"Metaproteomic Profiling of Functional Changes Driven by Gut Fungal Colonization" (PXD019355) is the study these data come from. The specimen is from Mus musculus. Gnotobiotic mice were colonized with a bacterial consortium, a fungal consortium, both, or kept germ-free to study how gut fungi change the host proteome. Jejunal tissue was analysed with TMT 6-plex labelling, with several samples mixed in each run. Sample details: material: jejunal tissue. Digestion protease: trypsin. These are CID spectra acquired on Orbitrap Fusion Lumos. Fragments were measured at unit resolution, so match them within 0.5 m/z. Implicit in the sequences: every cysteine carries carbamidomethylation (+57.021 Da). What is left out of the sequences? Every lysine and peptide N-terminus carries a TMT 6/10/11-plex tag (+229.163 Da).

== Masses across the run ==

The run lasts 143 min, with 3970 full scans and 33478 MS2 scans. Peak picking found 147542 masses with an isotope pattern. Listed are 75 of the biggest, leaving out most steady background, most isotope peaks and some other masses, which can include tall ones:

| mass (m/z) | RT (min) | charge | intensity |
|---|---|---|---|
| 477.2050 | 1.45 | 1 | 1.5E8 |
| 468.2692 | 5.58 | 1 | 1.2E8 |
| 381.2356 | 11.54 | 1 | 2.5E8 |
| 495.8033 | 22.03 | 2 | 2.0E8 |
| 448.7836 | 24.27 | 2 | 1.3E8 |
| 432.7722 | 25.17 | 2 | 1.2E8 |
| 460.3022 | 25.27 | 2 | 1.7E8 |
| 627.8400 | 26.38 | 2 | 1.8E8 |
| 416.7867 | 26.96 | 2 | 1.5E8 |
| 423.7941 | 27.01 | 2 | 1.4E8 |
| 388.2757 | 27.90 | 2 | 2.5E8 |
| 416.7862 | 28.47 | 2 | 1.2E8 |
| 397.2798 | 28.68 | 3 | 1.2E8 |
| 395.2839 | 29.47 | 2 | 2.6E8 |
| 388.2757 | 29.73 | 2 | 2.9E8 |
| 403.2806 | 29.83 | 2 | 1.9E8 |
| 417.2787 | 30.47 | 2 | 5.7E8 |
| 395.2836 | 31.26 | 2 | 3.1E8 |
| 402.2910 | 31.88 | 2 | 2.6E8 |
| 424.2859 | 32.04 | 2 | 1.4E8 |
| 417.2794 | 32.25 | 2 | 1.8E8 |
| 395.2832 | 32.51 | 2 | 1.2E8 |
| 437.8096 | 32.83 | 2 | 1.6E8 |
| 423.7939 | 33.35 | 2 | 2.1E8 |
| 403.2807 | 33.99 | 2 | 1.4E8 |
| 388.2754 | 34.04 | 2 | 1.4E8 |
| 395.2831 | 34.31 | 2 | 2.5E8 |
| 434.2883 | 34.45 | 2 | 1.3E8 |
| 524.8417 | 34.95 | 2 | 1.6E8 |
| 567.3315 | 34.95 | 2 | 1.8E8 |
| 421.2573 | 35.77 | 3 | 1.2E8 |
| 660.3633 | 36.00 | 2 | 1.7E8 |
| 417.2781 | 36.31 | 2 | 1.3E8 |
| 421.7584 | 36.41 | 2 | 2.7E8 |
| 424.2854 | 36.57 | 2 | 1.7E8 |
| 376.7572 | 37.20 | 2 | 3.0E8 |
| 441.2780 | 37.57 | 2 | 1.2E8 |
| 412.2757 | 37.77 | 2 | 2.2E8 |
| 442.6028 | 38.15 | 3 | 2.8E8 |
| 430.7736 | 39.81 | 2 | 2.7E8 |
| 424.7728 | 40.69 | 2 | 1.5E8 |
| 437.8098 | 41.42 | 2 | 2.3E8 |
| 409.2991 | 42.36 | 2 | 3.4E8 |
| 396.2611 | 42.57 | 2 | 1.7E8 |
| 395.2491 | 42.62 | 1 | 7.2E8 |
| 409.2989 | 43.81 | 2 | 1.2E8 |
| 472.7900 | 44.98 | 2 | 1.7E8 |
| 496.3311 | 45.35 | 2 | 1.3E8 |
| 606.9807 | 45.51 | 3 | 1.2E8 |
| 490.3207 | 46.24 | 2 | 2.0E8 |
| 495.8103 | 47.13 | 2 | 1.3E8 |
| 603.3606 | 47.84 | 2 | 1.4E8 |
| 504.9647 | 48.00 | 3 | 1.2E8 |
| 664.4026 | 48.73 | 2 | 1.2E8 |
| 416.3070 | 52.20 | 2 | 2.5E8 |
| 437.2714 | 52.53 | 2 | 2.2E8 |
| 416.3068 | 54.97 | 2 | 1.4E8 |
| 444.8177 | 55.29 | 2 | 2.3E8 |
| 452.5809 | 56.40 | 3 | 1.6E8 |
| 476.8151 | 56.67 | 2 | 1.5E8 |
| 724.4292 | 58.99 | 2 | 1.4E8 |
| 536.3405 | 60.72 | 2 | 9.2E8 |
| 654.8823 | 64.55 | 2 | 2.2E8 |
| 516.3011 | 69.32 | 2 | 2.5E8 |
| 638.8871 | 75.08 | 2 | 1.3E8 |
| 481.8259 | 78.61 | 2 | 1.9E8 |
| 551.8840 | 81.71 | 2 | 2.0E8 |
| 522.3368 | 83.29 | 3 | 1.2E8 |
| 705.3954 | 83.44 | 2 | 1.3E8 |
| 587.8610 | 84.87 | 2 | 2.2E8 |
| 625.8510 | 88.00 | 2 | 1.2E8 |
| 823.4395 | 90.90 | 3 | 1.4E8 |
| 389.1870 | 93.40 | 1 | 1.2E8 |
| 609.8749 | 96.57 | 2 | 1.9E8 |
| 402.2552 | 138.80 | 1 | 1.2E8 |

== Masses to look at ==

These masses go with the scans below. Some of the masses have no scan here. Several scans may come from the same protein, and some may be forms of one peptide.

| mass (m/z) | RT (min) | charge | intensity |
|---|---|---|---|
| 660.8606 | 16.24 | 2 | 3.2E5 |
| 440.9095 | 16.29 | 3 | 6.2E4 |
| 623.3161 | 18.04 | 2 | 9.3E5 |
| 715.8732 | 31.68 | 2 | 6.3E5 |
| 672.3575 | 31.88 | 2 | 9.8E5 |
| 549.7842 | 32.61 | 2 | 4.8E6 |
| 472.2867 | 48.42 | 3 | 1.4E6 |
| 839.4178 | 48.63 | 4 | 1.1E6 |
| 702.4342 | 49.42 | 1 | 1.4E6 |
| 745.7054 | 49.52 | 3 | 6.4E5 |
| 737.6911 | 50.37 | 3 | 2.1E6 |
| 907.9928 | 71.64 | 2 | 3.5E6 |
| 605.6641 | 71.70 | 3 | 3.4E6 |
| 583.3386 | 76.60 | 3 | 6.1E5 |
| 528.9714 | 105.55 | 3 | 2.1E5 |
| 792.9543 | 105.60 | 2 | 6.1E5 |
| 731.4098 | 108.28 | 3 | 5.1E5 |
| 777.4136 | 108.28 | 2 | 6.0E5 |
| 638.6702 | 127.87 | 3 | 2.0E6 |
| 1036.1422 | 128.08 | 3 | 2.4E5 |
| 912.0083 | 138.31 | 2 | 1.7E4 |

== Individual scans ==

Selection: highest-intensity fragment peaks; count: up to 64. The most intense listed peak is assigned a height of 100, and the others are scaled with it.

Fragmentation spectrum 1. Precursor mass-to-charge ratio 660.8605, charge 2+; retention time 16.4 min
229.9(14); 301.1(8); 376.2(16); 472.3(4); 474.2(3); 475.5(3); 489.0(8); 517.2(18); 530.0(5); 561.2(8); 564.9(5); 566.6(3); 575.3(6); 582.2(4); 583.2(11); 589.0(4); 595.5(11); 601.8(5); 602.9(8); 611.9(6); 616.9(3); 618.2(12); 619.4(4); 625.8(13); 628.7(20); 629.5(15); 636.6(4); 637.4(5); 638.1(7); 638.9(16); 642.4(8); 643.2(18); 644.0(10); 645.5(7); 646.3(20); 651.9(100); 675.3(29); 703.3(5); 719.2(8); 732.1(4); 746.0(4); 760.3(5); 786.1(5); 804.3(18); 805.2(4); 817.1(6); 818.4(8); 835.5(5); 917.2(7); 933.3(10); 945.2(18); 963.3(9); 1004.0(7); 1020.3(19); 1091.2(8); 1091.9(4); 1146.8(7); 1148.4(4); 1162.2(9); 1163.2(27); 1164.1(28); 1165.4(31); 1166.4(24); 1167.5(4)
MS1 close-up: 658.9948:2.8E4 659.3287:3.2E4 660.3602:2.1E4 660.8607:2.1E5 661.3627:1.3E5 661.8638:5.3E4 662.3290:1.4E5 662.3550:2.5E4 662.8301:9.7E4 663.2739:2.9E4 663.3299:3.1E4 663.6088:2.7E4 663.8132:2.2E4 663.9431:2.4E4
Best candidate: ASEEGGGQK
Probability: 0.99
Source protein: Golgi membrane protein 1 (Golm1, Q91XA2)
Assignments: 301.1: b(1) | 376.2: y(1) | 517.2: b(3) | 561.2: y(3) | 618.2: y(4) | 646.3: b(4) | 651.9: precursor-H2O 2+ | 675.3: y(5) | 703.3: b(5) | 760.3: b(6) | 804.3: y(6) | 805.2: y(6) isotope | 933.3: y(7) | 945.2: b(8) | 1020.3: y(8)

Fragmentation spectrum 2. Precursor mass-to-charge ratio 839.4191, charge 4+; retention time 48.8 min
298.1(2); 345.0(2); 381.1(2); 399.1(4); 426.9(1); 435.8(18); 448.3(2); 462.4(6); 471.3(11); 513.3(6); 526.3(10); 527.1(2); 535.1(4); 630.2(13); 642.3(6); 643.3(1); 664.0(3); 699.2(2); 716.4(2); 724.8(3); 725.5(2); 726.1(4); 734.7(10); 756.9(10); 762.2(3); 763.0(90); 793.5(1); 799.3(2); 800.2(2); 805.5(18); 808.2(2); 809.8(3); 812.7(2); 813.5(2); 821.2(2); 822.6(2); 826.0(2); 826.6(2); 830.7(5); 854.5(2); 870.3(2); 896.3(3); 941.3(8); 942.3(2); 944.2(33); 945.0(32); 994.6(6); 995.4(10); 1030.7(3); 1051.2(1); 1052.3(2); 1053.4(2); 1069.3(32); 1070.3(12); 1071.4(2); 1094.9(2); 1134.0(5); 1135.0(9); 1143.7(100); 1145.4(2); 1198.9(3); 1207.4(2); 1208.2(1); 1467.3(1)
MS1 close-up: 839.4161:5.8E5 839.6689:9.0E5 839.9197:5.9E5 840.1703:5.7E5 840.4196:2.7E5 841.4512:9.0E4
Best candidate: DPAEGNGAQPEATPGDGDKPEETQEK
Probability: 0.99
Source protein: Neutral alpha-glucosidase AB (Ganab, Q8BHN3)
Assignments: 435.8: b(7) 2+ | 471.3: b(8) 2+ | 513.3: b(3) | 630.2: y(13) 3+ | 642.3: b(4) | 643.3: b(4) isotope | 664.0: y(14) 3+ | 716.4: y(4)-H2O | 725.5: b(13)-H2O 2+ | 734.7: b(13) 2+ or y(4) | 756.9: y(17)-H2O 3+ | 763.0: y(17) 3+ | 805.5: y(18) 3+ | 809.8: y(10) 2+ | 941.3: b(8) | 942.3: b(8) isotope | 944.2: y(13) 2+ | 995.4: y(14) 2+ | 1030.7: y(15) 2+ | 1069.3: b(9) | 1070.3: b(9) isotope | 1135.0: y(17)-NH3 2+ or y(17)-H2O 2+ | 1143.7: y(17) 2+

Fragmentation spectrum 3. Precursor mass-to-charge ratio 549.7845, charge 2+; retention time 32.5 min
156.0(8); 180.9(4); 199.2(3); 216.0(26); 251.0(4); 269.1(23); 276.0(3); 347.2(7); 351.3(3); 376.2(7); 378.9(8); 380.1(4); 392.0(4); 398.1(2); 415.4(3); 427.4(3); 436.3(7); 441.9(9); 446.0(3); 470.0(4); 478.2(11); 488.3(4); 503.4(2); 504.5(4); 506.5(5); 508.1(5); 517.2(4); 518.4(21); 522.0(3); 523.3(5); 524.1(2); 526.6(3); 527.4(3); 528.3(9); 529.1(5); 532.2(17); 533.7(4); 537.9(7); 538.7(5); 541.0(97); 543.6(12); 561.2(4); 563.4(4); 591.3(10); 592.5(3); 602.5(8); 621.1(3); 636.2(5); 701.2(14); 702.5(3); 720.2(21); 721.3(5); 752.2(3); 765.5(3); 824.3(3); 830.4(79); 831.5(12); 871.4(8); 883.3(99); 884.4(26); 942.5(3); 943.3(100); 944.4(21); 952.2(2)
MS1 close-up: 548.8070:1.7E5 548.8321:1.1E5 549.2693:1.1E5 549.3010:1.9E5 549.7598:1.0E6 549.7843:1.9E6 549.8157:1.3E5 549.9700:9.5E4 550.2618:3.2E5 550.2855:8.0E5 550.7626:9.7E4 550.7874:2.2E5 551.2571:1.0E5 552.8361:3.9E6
Best candidate: EENVEIH
Probability: 0.90
Source protein: Isoform 2 of Tropomyosin beta chain (Tpm2, P58774-2)
Assignments: 156.0: y(1) | 251.0: y(2)-H2O | 269.1: y(2) | 398.1: y(3) | 488.3: b(2) | 541.0: precursor-H2O 2+ | 701.2: b(4) | 830.4: b(5) | 831.5: b(5) isotope | 943.3: b(6) | 944.4: b(6) isotope

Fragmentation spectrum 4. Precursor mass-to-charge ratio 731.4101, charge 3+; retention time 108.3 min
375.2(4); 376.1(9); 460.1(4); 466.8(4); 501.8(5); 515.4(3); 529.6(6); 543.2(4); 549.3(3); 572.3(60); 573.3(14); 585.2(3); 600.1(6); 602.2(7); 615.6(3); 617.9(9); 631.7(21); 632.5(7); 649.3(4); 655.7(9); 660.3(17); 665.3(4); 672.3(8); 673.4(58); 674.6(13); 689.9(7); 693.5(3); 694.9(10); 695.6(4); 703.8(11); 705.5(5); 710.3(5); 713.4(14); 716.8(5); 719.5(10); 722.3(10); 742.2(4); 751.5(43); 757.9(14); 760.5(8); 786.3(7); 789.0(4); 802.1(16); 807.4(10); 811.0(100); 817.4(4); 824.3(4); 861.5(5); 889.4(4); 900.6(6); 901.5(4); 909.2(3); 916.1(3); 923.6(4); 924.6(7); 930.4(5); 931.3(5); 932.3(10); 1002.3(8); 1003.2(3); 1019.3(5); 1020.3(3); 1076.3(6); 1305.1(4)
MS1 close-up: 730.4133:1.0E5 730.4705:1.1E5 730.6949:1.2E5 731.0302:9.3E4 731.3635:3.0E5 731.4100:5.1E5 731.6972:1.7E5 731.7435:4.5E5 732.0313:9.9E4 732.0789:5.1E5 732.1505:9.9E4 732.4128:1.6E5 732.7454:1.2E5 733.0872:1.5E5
Best candidate: LGSTCLASGWGSITPVK
Probability: 0.99
Source protein: Kallikrein-1 (Klk1, P15947)
Assignments: 376.1: y(1) | 572.3: y(3) | 573.3: y(3) isotope | 631.7: b(10) 2+ | 660.3: b(11) 2+ | 673.4: y(4) | 694.9: b(12)-H2O 2+ | 703.8: b(12) 2+ | 751.5: b(13)-H2O 2+ | 760.5: b(13) 2+ | 786.3: y(5) | 811.0: b(14) 2+ | 861.5: b(6) | 930.4: y(7) | 932.3: b(7) | 1019.3: b(8) | 1020.3: b(8) isotope | 1076.3: b(9)

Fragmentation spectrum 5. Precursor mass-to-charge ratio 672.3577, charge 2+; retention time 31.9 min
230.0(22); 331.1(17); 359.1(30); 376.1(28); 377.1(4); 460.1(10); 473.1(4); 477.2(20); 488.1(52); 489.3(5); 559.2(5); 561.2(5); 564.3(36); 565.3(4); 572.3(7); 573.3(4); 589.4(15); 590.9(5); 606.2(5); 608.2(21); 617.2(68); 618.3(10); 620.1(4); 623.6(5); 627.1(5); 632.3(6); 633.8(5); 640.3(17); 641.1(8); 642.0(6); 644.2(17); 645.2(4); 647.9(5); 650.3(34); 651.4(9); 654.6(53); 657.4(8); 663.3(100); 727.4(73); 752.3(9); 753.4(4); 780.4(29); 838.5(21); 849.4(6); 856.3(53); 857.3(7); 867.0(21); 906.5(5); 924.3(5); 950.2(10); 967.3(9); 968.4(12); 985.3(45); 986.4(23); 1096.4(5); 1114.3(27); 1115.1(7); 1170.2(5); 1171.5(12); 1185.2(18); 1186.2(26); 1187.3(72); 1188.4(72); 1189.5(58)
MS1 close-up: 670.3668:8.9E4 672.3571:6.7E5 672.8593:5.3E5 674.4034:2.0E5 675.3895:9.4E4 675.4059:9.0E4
Best candidate: EEEYSTK
Probability: 0.99
Source protein: Isoform 2 of Tropomyosin beta chain (Tpm2, P58774-2)
Assignments: 331.1: a(1) | 359.1: b(1) | 376.1: y(1) | 377.1: y(1) isotope | 460.1: a(2) | 477.2: y(2) | 488.1: b(2) | 564.3: y(3) | 565.3: y(3) isotope | 617.2: b(3) | 618.3: b(3) isotope | 663.3: precursor-H2O 2+ | 727.4: y(4) | 780.4: b(4) | 849.4: b(5)-H2O | 856.3: y(5) | 857.3: y(5) isotope | 867.0: b(5) | 950.2: b(6)-H2O | 967.3: y(6)-H2O | 968.4: b(6) or y(6)-NH3 | 985.3: y(6) | 986.4: y(6) isotope

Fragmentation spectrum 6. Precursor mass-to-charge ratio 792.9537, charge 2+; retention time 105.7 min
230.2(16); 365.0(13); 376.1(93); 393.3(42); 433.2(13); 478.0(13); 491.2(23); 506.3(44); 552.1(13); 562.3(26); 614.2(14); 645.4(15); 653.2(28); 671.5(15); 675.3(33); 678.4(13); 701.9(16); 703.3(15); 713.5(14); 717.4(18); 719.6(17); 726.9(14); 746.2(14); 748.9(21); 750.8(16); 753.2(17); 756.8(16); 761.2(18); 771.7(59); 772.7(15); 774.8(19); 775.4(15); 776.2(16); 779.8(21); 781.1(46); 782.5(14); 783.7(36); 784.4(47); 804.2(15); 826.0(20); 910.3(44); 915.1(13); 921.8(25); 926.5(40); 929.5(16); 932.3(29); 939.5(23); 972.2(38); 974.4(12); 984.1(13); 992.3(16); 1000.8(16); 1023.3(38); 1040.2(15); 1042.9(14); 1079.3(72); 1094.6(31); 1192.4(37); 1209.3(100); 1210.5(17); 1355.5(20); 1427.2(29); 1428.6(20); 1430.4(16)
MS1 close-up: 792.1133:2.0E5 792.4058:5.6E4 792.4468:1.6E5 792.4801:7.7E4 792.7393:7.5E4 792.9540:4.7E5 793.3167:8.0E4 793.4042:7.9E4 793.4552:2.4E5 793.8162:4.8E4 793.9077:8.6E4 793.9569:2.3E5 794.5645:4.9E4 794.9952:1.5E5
Best candidate: YIFQELADK
Probability: 0.99
Source protein: Coatomer subunit epsilon (Cope, O89079)
Assignments: 365.0: a(1) | 376.1: y(1) | 393.3: b(1) | 478.0: a(2) | 491.2: y(2) | 506.3: b(2) | 562.3: y(3) | 653.2: b(3) | 675.3: y(4) | 781.1: b(4) | 783.7: precursor-H2O 2+ | 804.2: y(5) | 910.3: b(5) | 932.3: y(6) | 1023.3: b(6) | 1079.3: y(7) | 1094.6: b(7) | 1192.4: y(8) | 1209.3: b(8) | 1210.5: b(8) isotope

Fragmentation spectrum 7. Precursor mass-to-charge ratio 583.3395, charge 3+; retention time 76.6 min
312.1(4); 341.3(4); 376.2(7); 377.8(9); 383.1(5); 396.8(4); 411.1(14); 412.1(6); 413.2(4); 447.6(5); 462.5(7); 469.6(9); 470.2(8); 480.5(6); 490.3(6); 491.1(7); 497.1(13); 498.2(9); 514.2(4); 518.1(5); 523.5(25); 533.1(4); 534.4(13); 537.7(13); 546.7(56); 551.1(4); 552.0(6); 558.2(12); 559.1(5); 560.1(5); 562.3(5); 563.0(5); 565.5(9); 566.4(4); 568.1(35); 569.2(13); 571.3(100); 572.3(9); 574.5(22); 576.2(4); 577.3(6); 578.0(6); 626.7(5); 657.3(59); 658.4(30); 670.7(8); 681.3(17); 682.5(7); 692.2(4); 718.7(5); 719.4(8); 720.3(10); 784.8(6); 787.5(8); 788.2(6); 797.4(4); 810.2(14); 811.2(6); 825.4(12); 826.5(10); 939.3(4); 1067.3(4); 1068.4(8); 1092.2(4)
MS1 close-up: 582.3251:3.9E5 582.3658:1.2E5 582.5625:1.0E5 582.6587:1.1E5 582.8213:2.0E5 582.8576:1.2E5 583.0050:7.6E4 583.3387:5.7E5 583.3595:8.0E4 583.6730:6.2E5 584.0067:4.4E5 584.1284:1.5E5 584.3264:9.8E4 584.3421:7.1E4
Best candidate: QSIVPALEIANAHR
Probability: 0.99
Source protein: 60 kDa heat shock protein, mitochondrial (Hspd1, P63038)
Assignments: 312.1: y(2) | 377.8: b(5) 2+ | 383.1: y(3) | 469.6: b(7) 2+ | 497.1: y(4) | 534.4: b(8) 2+ | 537.7: y(10)-NH3 2+ or y(10)-H2O 2+ | 546.7: y(10) 2+ | 558.2: b(3) | 559.1: b(3) isotope | 568.1: y(5) | 569.2: y(5) isotope | 657.3: b(4) | 658.4: b(4) isotope | 681.3: y(6) | 787.5: b(13) 2+ | 810.2: y(7) | 811.2: y(7) isotope | 825.4: b(6)

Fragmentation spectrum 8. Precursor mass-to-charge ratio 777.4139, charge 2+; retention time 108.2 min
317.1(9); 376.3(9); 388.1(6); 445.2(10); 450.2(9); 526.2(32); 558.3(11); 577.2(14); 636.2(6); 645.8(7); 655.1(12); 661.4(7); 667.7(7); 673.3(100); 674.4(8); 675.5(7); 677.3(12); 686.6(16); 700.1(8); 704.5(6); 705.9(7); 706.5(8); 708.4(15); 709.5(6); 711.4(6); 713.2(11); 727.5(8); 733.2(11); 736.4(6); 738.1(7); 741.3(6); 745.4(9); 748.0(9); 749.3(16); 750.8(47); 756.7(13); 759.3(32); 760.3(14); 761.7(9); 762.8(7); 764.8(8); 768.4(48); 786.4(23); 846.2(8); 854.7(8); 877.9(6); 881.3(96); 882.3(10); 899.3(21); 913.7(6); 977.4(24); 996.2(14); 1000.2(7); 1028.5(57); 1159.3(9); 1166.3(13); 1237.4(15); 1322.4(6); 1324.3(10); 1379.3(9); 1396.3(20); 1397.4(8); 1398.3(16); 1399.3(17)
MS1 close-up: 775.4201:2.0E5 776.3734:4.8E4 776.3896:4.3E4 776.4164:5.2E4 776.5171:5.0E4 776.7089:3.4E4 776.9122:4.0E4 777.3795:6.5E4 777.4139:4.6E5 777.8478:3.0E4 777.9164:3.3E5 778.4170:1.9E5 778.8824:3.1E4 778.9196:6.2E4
Best candidate: SAGLDLLEMYGR
Probability: 0.99
Source protein: Enoyl-CoA delta isomerase 1, mitochondrial (Eci1, P42125)
Assignments: 317.1: b(1) | 388.1: b(2) | 445.2: b(3) | 526.2: y(4) | 558.3: b(4) | 655.1: y(5) | 673.3: b(5) | 674.4: b(5) isotope | 786.4: b(6) | 881.3: y(7) | 882.3: y(7) isotope | 899.3: b(7) | 996.2: y(8) | 1028.5: b(8) | 1159.3: b(9) | 1166.3: y(10) | 1237.4: y(11) | 1322.4: b(10) | 1379.3: b(11)

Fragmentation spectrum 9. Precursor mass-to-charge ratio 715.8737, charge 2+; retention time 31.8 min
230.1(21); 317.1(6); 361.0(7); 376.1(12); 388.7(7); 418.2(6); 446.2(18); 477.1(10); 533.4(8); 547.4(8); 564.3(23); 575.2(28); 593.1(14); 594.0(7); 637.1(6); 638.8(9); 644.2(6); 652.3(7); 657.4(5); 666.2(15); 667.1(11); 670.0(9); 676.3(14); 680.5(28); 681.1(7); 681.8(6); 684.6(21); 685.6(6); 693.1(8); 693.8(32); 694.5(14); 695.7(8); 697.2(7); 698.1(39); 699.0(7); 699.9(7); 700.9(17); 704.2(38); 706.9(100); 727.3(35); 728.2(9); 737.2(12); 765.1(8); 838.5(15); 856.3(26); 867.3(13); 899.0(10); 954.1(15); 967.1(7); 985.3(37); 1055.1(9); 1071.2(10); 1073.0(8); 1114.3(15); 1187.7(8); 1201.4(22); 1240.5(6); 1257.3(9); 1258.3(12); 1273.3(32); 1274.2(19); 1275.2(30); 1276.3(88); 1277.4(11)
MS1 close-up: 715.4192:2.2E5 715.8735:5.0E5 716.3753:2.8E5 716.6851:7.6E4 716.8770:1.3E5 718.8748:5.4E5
Compared with scan 5, this peptide measures about 87.03 Da heavier. Shared peaks include that scan's y(1), y(2), y(3), y(4), y(5) and y(6). Moved by the same mass: that scan's b(1) to 446.2 (b(2) here), b(2) to 575.2 (b(3) here), b(3) to 704.2 (b(4) here), b(4) to 867.3 (b(5) here).
Best candidate: SEEEYSTK
Probability: 0.99
Source protein: Isoform 2 of Tropomyosin beta chain (Tpm2, P58774-2)
Assignments: 317.1: b(1) | 376.1: y(1) | 418.2: a(2) | 446.2: b(2) | 477.1: y(2) | 564.3: y(3) | 575.2: b(3) | 676.3: a(4) | 704.2: b(4) | 706.9: precursor-H2O 2+ | 727.3: y(4) | 728.2: y(4) isotope | 856.3: y(5) | 867.3: b(5) | 985.3: y(6) | 1114.3: y(7)

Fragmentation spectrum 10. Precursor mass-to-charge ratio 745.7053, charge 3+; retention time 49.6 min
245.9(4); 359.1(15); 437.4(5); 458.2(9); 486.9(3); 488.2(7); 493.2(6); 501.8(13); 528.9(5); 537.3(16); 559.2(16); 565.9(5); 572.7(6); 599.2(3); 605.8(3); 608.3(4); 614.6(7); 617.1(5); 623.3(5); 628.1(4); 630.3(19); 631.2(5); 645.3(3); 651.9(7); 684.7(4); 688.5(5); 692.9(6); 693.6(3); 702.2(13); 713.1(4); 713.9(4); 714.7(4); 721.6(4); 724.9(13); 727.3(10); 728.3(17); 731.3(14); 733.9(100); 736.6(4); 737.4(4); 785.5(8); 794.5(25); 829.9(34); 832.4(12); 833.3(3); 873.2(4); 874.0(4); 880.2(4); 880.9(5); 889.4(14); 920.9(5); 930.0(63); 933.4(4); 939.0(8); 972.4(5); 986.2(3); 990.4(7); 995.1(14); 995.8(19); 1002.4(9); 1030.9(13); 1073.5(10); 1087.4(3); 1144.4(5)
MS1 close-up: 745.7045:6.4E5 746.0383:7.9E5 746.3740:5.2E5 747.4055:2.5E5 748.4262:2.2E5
Best candidate: ANNTNEEAGDGTTTATVLAR
Probability: 0.99
Source protein: 60 kDa heat shock protein, mitochondrial (Hspd1, P63038)
Assignments: 359.1: y(3) | 458.2: y(4) | 501.8: b(7) 2+ | 537.3: b(8) 2+ | 559.2: y(5) | 623.3: b(10) 2+ | 630.3: y(6) or b(4) | 651.9: b(11) 2+ | 702.2: b(12) 2+ | 727.3: b(5)-NH3 | 731.3: y(7) | 794.5: b(14)-H2O 2+ or y(16)-H2O 2+ | 829.9: b(15)-H2O 2+ | 832.4: y(8) | 833.3: y(8) isotope | 889.4: b(16) 2+ | 930.0: b(17)-H2O 2+ | 933.4: y(9) | 972.4: y(10)-H2O | 990.4: y(10) | 995.8: b(18) 2+ | 1002.4: b(7) | 1030.9: b(19) 2+ | 1073.5: b(8)

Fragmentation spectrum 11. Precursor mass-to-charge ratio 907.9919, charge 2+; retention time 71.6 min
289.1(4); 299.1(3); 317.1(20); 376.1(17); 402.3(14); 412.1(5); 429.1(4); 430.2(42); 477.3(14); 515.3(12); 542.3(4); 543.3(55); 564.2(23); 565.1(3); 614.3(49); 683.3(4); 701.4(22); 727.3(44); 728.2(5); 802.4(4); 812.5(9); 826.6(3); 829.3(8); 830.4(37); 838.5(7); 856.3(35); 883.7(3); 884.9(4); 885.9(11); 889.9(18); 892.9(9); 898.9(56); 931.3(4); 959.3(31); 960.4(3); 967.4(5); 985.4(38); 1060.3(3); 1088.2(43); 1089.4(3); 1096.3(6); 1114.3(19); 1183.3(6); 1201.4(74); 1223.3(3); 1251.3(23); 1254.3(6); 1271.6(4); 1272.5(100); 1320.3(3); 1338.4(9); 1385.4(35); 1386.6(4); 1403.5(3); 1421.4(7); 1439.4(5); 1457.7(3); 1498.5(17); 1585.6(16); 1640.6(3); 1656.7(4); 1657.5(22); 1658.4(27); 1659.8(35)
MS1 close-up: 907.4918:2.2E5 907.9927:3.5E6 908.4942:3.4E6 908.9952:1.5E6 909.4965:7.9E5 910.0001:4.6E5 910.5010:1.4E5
Relative to scan 9, the neutral mass is about 384.24 Da heavier. The peaks in common include that scan's b(1), y(1), y(2), y(3), y(4), y(5), y(6) and y(7). Shifted by that mass: scan 9's b(2) to 830.4 (b(6) here), b(3) to 959.3 (b(7) here), b(4) to 1088.2 (b(8) here), b(5) to 1251.3 (b(9) here).
Best candidate: SLIASEEEYSTK
Probability: 0.99
Source protein: Isoform 2 of Tropomyosin beta chain (Tpm2, P58774-2)
Assignments: 289.1: a(1) | 317.1: b(1) | 376.1: y(1) | 402.3: a(2) | 412.1: b(2)-H2O | 430.2: b(2) | 477.3: y(2) | 515.3: a(3) | 543.3: b(3) | 564.2: y(3) | 565.1: y(3) isotope | 614.3: b(4) | 683.3: b(5)-H2O | 701.4: b(5) | 727.3: y(4) | 728.2: y(4) isotope | 802.4: a(6) | 812.5: b(6)-H2O | 830.4: b(6) | 838.5: y(5)-H2O | 856.3: y(5) | 898.9: precursor-H2O 2+ | 931.3: a(7) | 959.3: b(7) | 960.4: b(7) isotope | 967.4: y(6)-H2O | 985.4: y(6) | 1088.2: b(8) | 1089.4: b(8) isotope | 1096.3: y(7)-H2O | 1114.3: y(7) | 1183.3: y(8)-H2O | 1201.4: y(8) | 1251.3: b(9) | 1272.5: y(9) | 1320.3: b(10)-H2O | 1338.4: b(10) | 1385.4: y(10) | 1386.6: y(10) isotope | 1421.4: b(11)-H2O | 1439.4: b(11) | 1498.5: y(11)

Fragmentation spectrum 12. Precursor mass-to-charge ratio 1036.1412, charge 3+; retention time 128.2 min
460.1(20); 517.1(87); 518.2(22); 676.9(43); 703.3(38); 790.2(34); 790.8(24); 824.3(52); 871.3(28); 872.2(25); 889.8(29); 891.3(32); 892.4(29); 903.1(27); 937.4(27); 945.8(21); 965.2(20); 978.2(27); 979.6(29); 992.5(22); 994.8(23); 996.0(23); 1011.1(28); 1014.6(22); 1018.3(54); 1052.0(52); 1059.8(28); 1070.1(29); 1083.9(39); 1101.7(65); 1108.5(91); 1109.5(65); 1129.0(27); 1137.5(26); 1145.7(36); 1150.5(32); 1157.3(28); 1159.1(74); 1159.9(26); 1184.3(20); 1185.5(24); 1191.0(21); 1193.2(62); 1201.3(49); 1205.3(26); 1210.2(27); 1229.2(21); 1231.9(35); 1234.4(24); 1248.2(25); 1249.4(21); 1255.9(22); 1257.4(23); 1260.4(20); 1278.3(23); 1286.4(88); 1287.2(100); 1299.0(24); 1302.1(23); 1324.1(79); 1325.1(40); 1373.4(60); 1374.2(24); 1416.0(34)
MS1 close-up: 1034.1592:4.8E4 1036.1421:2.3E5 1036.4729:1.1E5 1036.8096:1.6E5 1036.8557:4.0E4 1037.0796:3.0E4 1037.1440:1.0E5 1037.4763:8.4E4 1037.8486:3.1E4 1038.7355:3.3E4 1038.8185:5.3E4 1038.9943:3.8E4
Best candidate: DTCAGDSGGPLICDGVLQGITSWGPSPC
Probability: 0.90
Source protein: Kallikrein-1 (Klk1, P15947)
Assignments: 460.1: y(4) | 517.1: y(5) | 518.2: y(5) isotope | 703.3: y(6) | 790.2: y(7) | 891.3: y(8) | 903.1: b(16) 2+ | 1014.6: b(18)-H2O 2+ | 1052.0: b(19) 2+ | 1108.5: b(20) 2+ | 1159.1: b(21) 2+ | 1260.4: b(11) | 1324.1: b(24) 2+ | 1373.4: b(12) | 1374.2: b(12) isotope | 1416.0: b(26) 2+

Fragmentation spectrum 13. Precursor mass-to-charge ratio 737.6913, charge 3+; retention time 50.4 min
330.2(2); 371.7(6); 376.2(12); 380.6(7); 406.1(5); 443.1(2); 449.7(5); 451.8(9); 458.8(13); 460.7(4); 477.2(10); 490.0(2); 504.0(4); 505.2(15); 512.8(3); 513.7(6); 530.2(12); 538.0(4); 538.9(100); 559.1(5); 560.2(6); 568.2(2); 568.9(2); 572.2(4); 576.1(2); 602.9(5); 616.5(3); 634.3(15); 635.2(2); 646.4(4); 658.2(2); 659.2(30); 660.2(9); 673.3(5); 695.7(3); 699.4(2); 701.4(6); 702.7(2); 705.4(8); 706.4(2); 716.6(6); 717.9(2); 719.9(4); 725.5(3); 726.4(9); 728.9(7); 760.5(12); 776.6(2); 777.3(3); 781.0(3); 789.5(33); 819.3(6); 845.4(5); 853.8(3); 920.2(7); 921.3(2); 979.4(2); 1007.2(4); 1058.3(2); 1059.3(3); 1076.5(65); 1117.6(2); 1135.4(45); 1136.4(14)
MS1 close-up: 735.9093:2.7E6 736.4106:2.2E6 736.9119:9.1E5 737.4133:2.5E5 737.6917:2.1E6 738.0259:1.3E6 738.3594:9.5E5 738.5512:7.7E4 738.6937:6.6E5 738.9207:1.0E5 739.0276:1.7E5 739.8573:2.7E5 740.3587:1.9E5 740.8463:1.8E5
Best candidate: no reliable match

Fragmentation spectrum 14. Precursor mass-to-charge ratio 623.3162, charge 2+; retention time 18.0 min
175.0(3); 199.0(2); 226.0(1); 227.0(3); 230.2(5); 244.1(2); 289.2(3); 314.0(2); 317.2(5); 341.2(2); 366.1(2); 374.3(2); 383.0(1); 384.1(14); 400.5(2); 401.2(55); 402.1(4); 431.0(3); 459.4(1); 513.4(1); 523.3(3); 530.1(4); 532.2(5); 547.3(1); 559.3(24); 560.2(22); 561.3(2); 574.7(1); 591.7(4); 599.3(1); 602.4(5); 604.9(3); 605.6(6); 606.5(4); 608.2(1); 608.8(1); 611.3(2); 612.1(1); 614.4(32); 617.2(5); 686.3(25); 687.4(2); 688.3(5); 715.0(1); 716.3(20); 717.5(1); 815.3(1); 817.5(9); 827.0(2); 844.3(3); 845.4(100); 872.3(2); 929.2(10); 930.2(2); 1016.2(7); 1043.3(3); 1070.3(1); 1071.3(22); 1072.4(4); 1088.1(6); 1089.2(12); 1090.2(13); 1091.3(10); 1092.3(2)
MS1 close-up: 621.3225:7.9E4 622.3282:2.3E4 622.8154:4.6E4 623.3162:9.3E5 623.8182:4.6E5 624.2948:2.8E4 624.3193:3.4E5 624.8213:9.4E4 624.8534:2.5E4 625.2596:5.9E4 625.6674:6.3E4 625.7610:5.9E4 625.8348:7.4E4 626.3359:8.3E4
Best candidate: SGGEGVEPER
Probability: 0.99
Source protein: LIM and SH3 domain protein 1 (Lasp1, Q61792)
Assignments: 175.0: y(1) | 289.2: a(1) | 317.2: b(1) | 384.1: y(3)-NH3 | 401.2: y(3) | 402.1: y(3) isotope | 530.1: y(4) | 532.2: a(4) | 560.2: b(4) | 561.3: b(4) isotope | 611.3: y(5)-H2O | 614.4: precursor-H2O 2+ | 617.2: b(5) | 686.3: y(6) | 687.4: y(6) isotope | 688.3: a(6) | 716.3: b(6) | 845.4: b(7) | 929.2: y(9) | 930.2: y(9) isotope | 1071.3: b(9) | 1072.4: b(9) isotope

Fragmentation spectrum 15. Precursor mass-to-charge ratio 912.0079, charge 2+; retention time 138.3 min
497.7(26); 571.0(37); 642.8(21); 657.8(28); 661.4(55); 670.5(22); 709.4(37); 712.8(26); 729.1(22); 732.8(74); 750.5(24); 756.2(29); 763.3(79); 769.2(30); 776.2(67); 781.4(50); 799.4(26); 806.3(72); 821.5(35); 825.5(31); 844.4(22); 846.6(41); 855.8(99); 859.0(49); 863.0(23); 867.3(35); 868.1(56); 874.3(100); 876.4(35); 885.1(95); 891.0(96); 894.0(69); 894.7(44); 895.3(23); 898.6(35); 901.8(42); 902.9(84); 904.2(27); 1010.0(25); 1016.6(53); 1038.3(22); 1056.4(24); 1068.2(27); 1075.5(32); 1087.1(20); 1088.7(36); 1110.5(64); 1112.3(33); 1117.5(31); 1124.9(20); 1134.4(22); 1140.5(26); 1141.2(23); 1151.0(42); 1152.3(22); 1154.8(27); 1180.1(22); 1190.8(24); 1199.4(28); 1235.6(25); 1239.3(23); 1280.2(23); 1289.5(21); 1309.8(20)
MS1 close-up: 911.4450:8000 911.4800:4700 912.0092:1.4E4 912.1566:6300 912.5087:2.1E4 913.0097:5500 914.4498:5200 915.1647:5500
Best candidate: unassigned

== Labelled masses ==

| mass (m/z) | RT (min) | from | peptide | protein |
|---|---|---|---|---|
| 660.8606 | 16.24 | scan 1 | ASEEGGGQK | Golm1 |
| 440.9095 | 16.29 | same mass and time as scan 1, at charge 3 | ASEEGGGQK | Golm1 |
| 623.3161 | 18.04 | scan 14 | SGGEGVEPER | Lasp1 |
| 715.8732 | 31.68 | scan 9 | SEEEYSTK | Tpm2 |
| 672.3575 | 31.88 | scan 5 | EEEYSTK | Tpm2 |
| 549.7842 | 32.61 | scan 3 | EENVEIH | Tpm2 |
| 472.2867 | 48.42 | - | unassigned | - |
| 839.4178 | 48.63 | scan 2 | DPAEGNGAQPEATPGDGDKPEETQEK | Ganab |
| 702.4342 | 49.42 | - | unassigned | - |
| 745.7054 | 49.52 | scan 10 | ANNTNEEAGDGTTTATVLAR | Hspd1 |
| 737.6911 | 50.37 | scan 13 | unassigned | - |
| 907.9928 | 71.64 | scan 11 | SLIASEEEYSTK | Tpm2 |
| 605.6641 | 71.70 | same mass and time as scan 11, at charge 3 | SLIASEEEYSTK | Tpm2 |
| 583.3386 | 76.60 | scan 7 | QSIVPALEIANAHR | Hspd1 |
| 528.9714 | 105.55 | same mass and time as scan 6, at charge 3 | YIFQELADK | Cope |
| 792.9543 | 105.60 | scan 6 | YIFQELADK | Cope |
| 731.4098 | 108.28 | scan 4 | LGSTCLASGWGSITPVK | Klk1 |
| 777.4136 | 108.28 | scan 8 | SAGLDLLEMYGR | Eci1 |
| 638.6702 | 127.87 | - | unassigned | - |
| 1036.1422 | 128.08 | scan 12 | DTCAGDSGGPLICDGVLQGITSWGPSPC | Klk1 |
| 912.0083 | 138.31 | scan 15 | unassigned | - |

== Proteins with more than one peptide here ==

- Scans 3, 5, 9 and 11: 4 peptides of Isoform 2 of Tropomyosin beta chain (Tpm2, P58774-2). These scans cover residues 206-217 and 265-271 of its 284 residues.
- Scans 4 and 12: 2 peptides of Kallikrein-1 (Klk1, P15947). These scans cover residues 148-164 and 207-234 of its 261 residues.
- Scans 7 and 10: 2 peptides of 60 kDa heat shock protein, mitochondrial (Hspd1, P63038). These scans cover residues 102-121 and 255-268 of its 573 residues.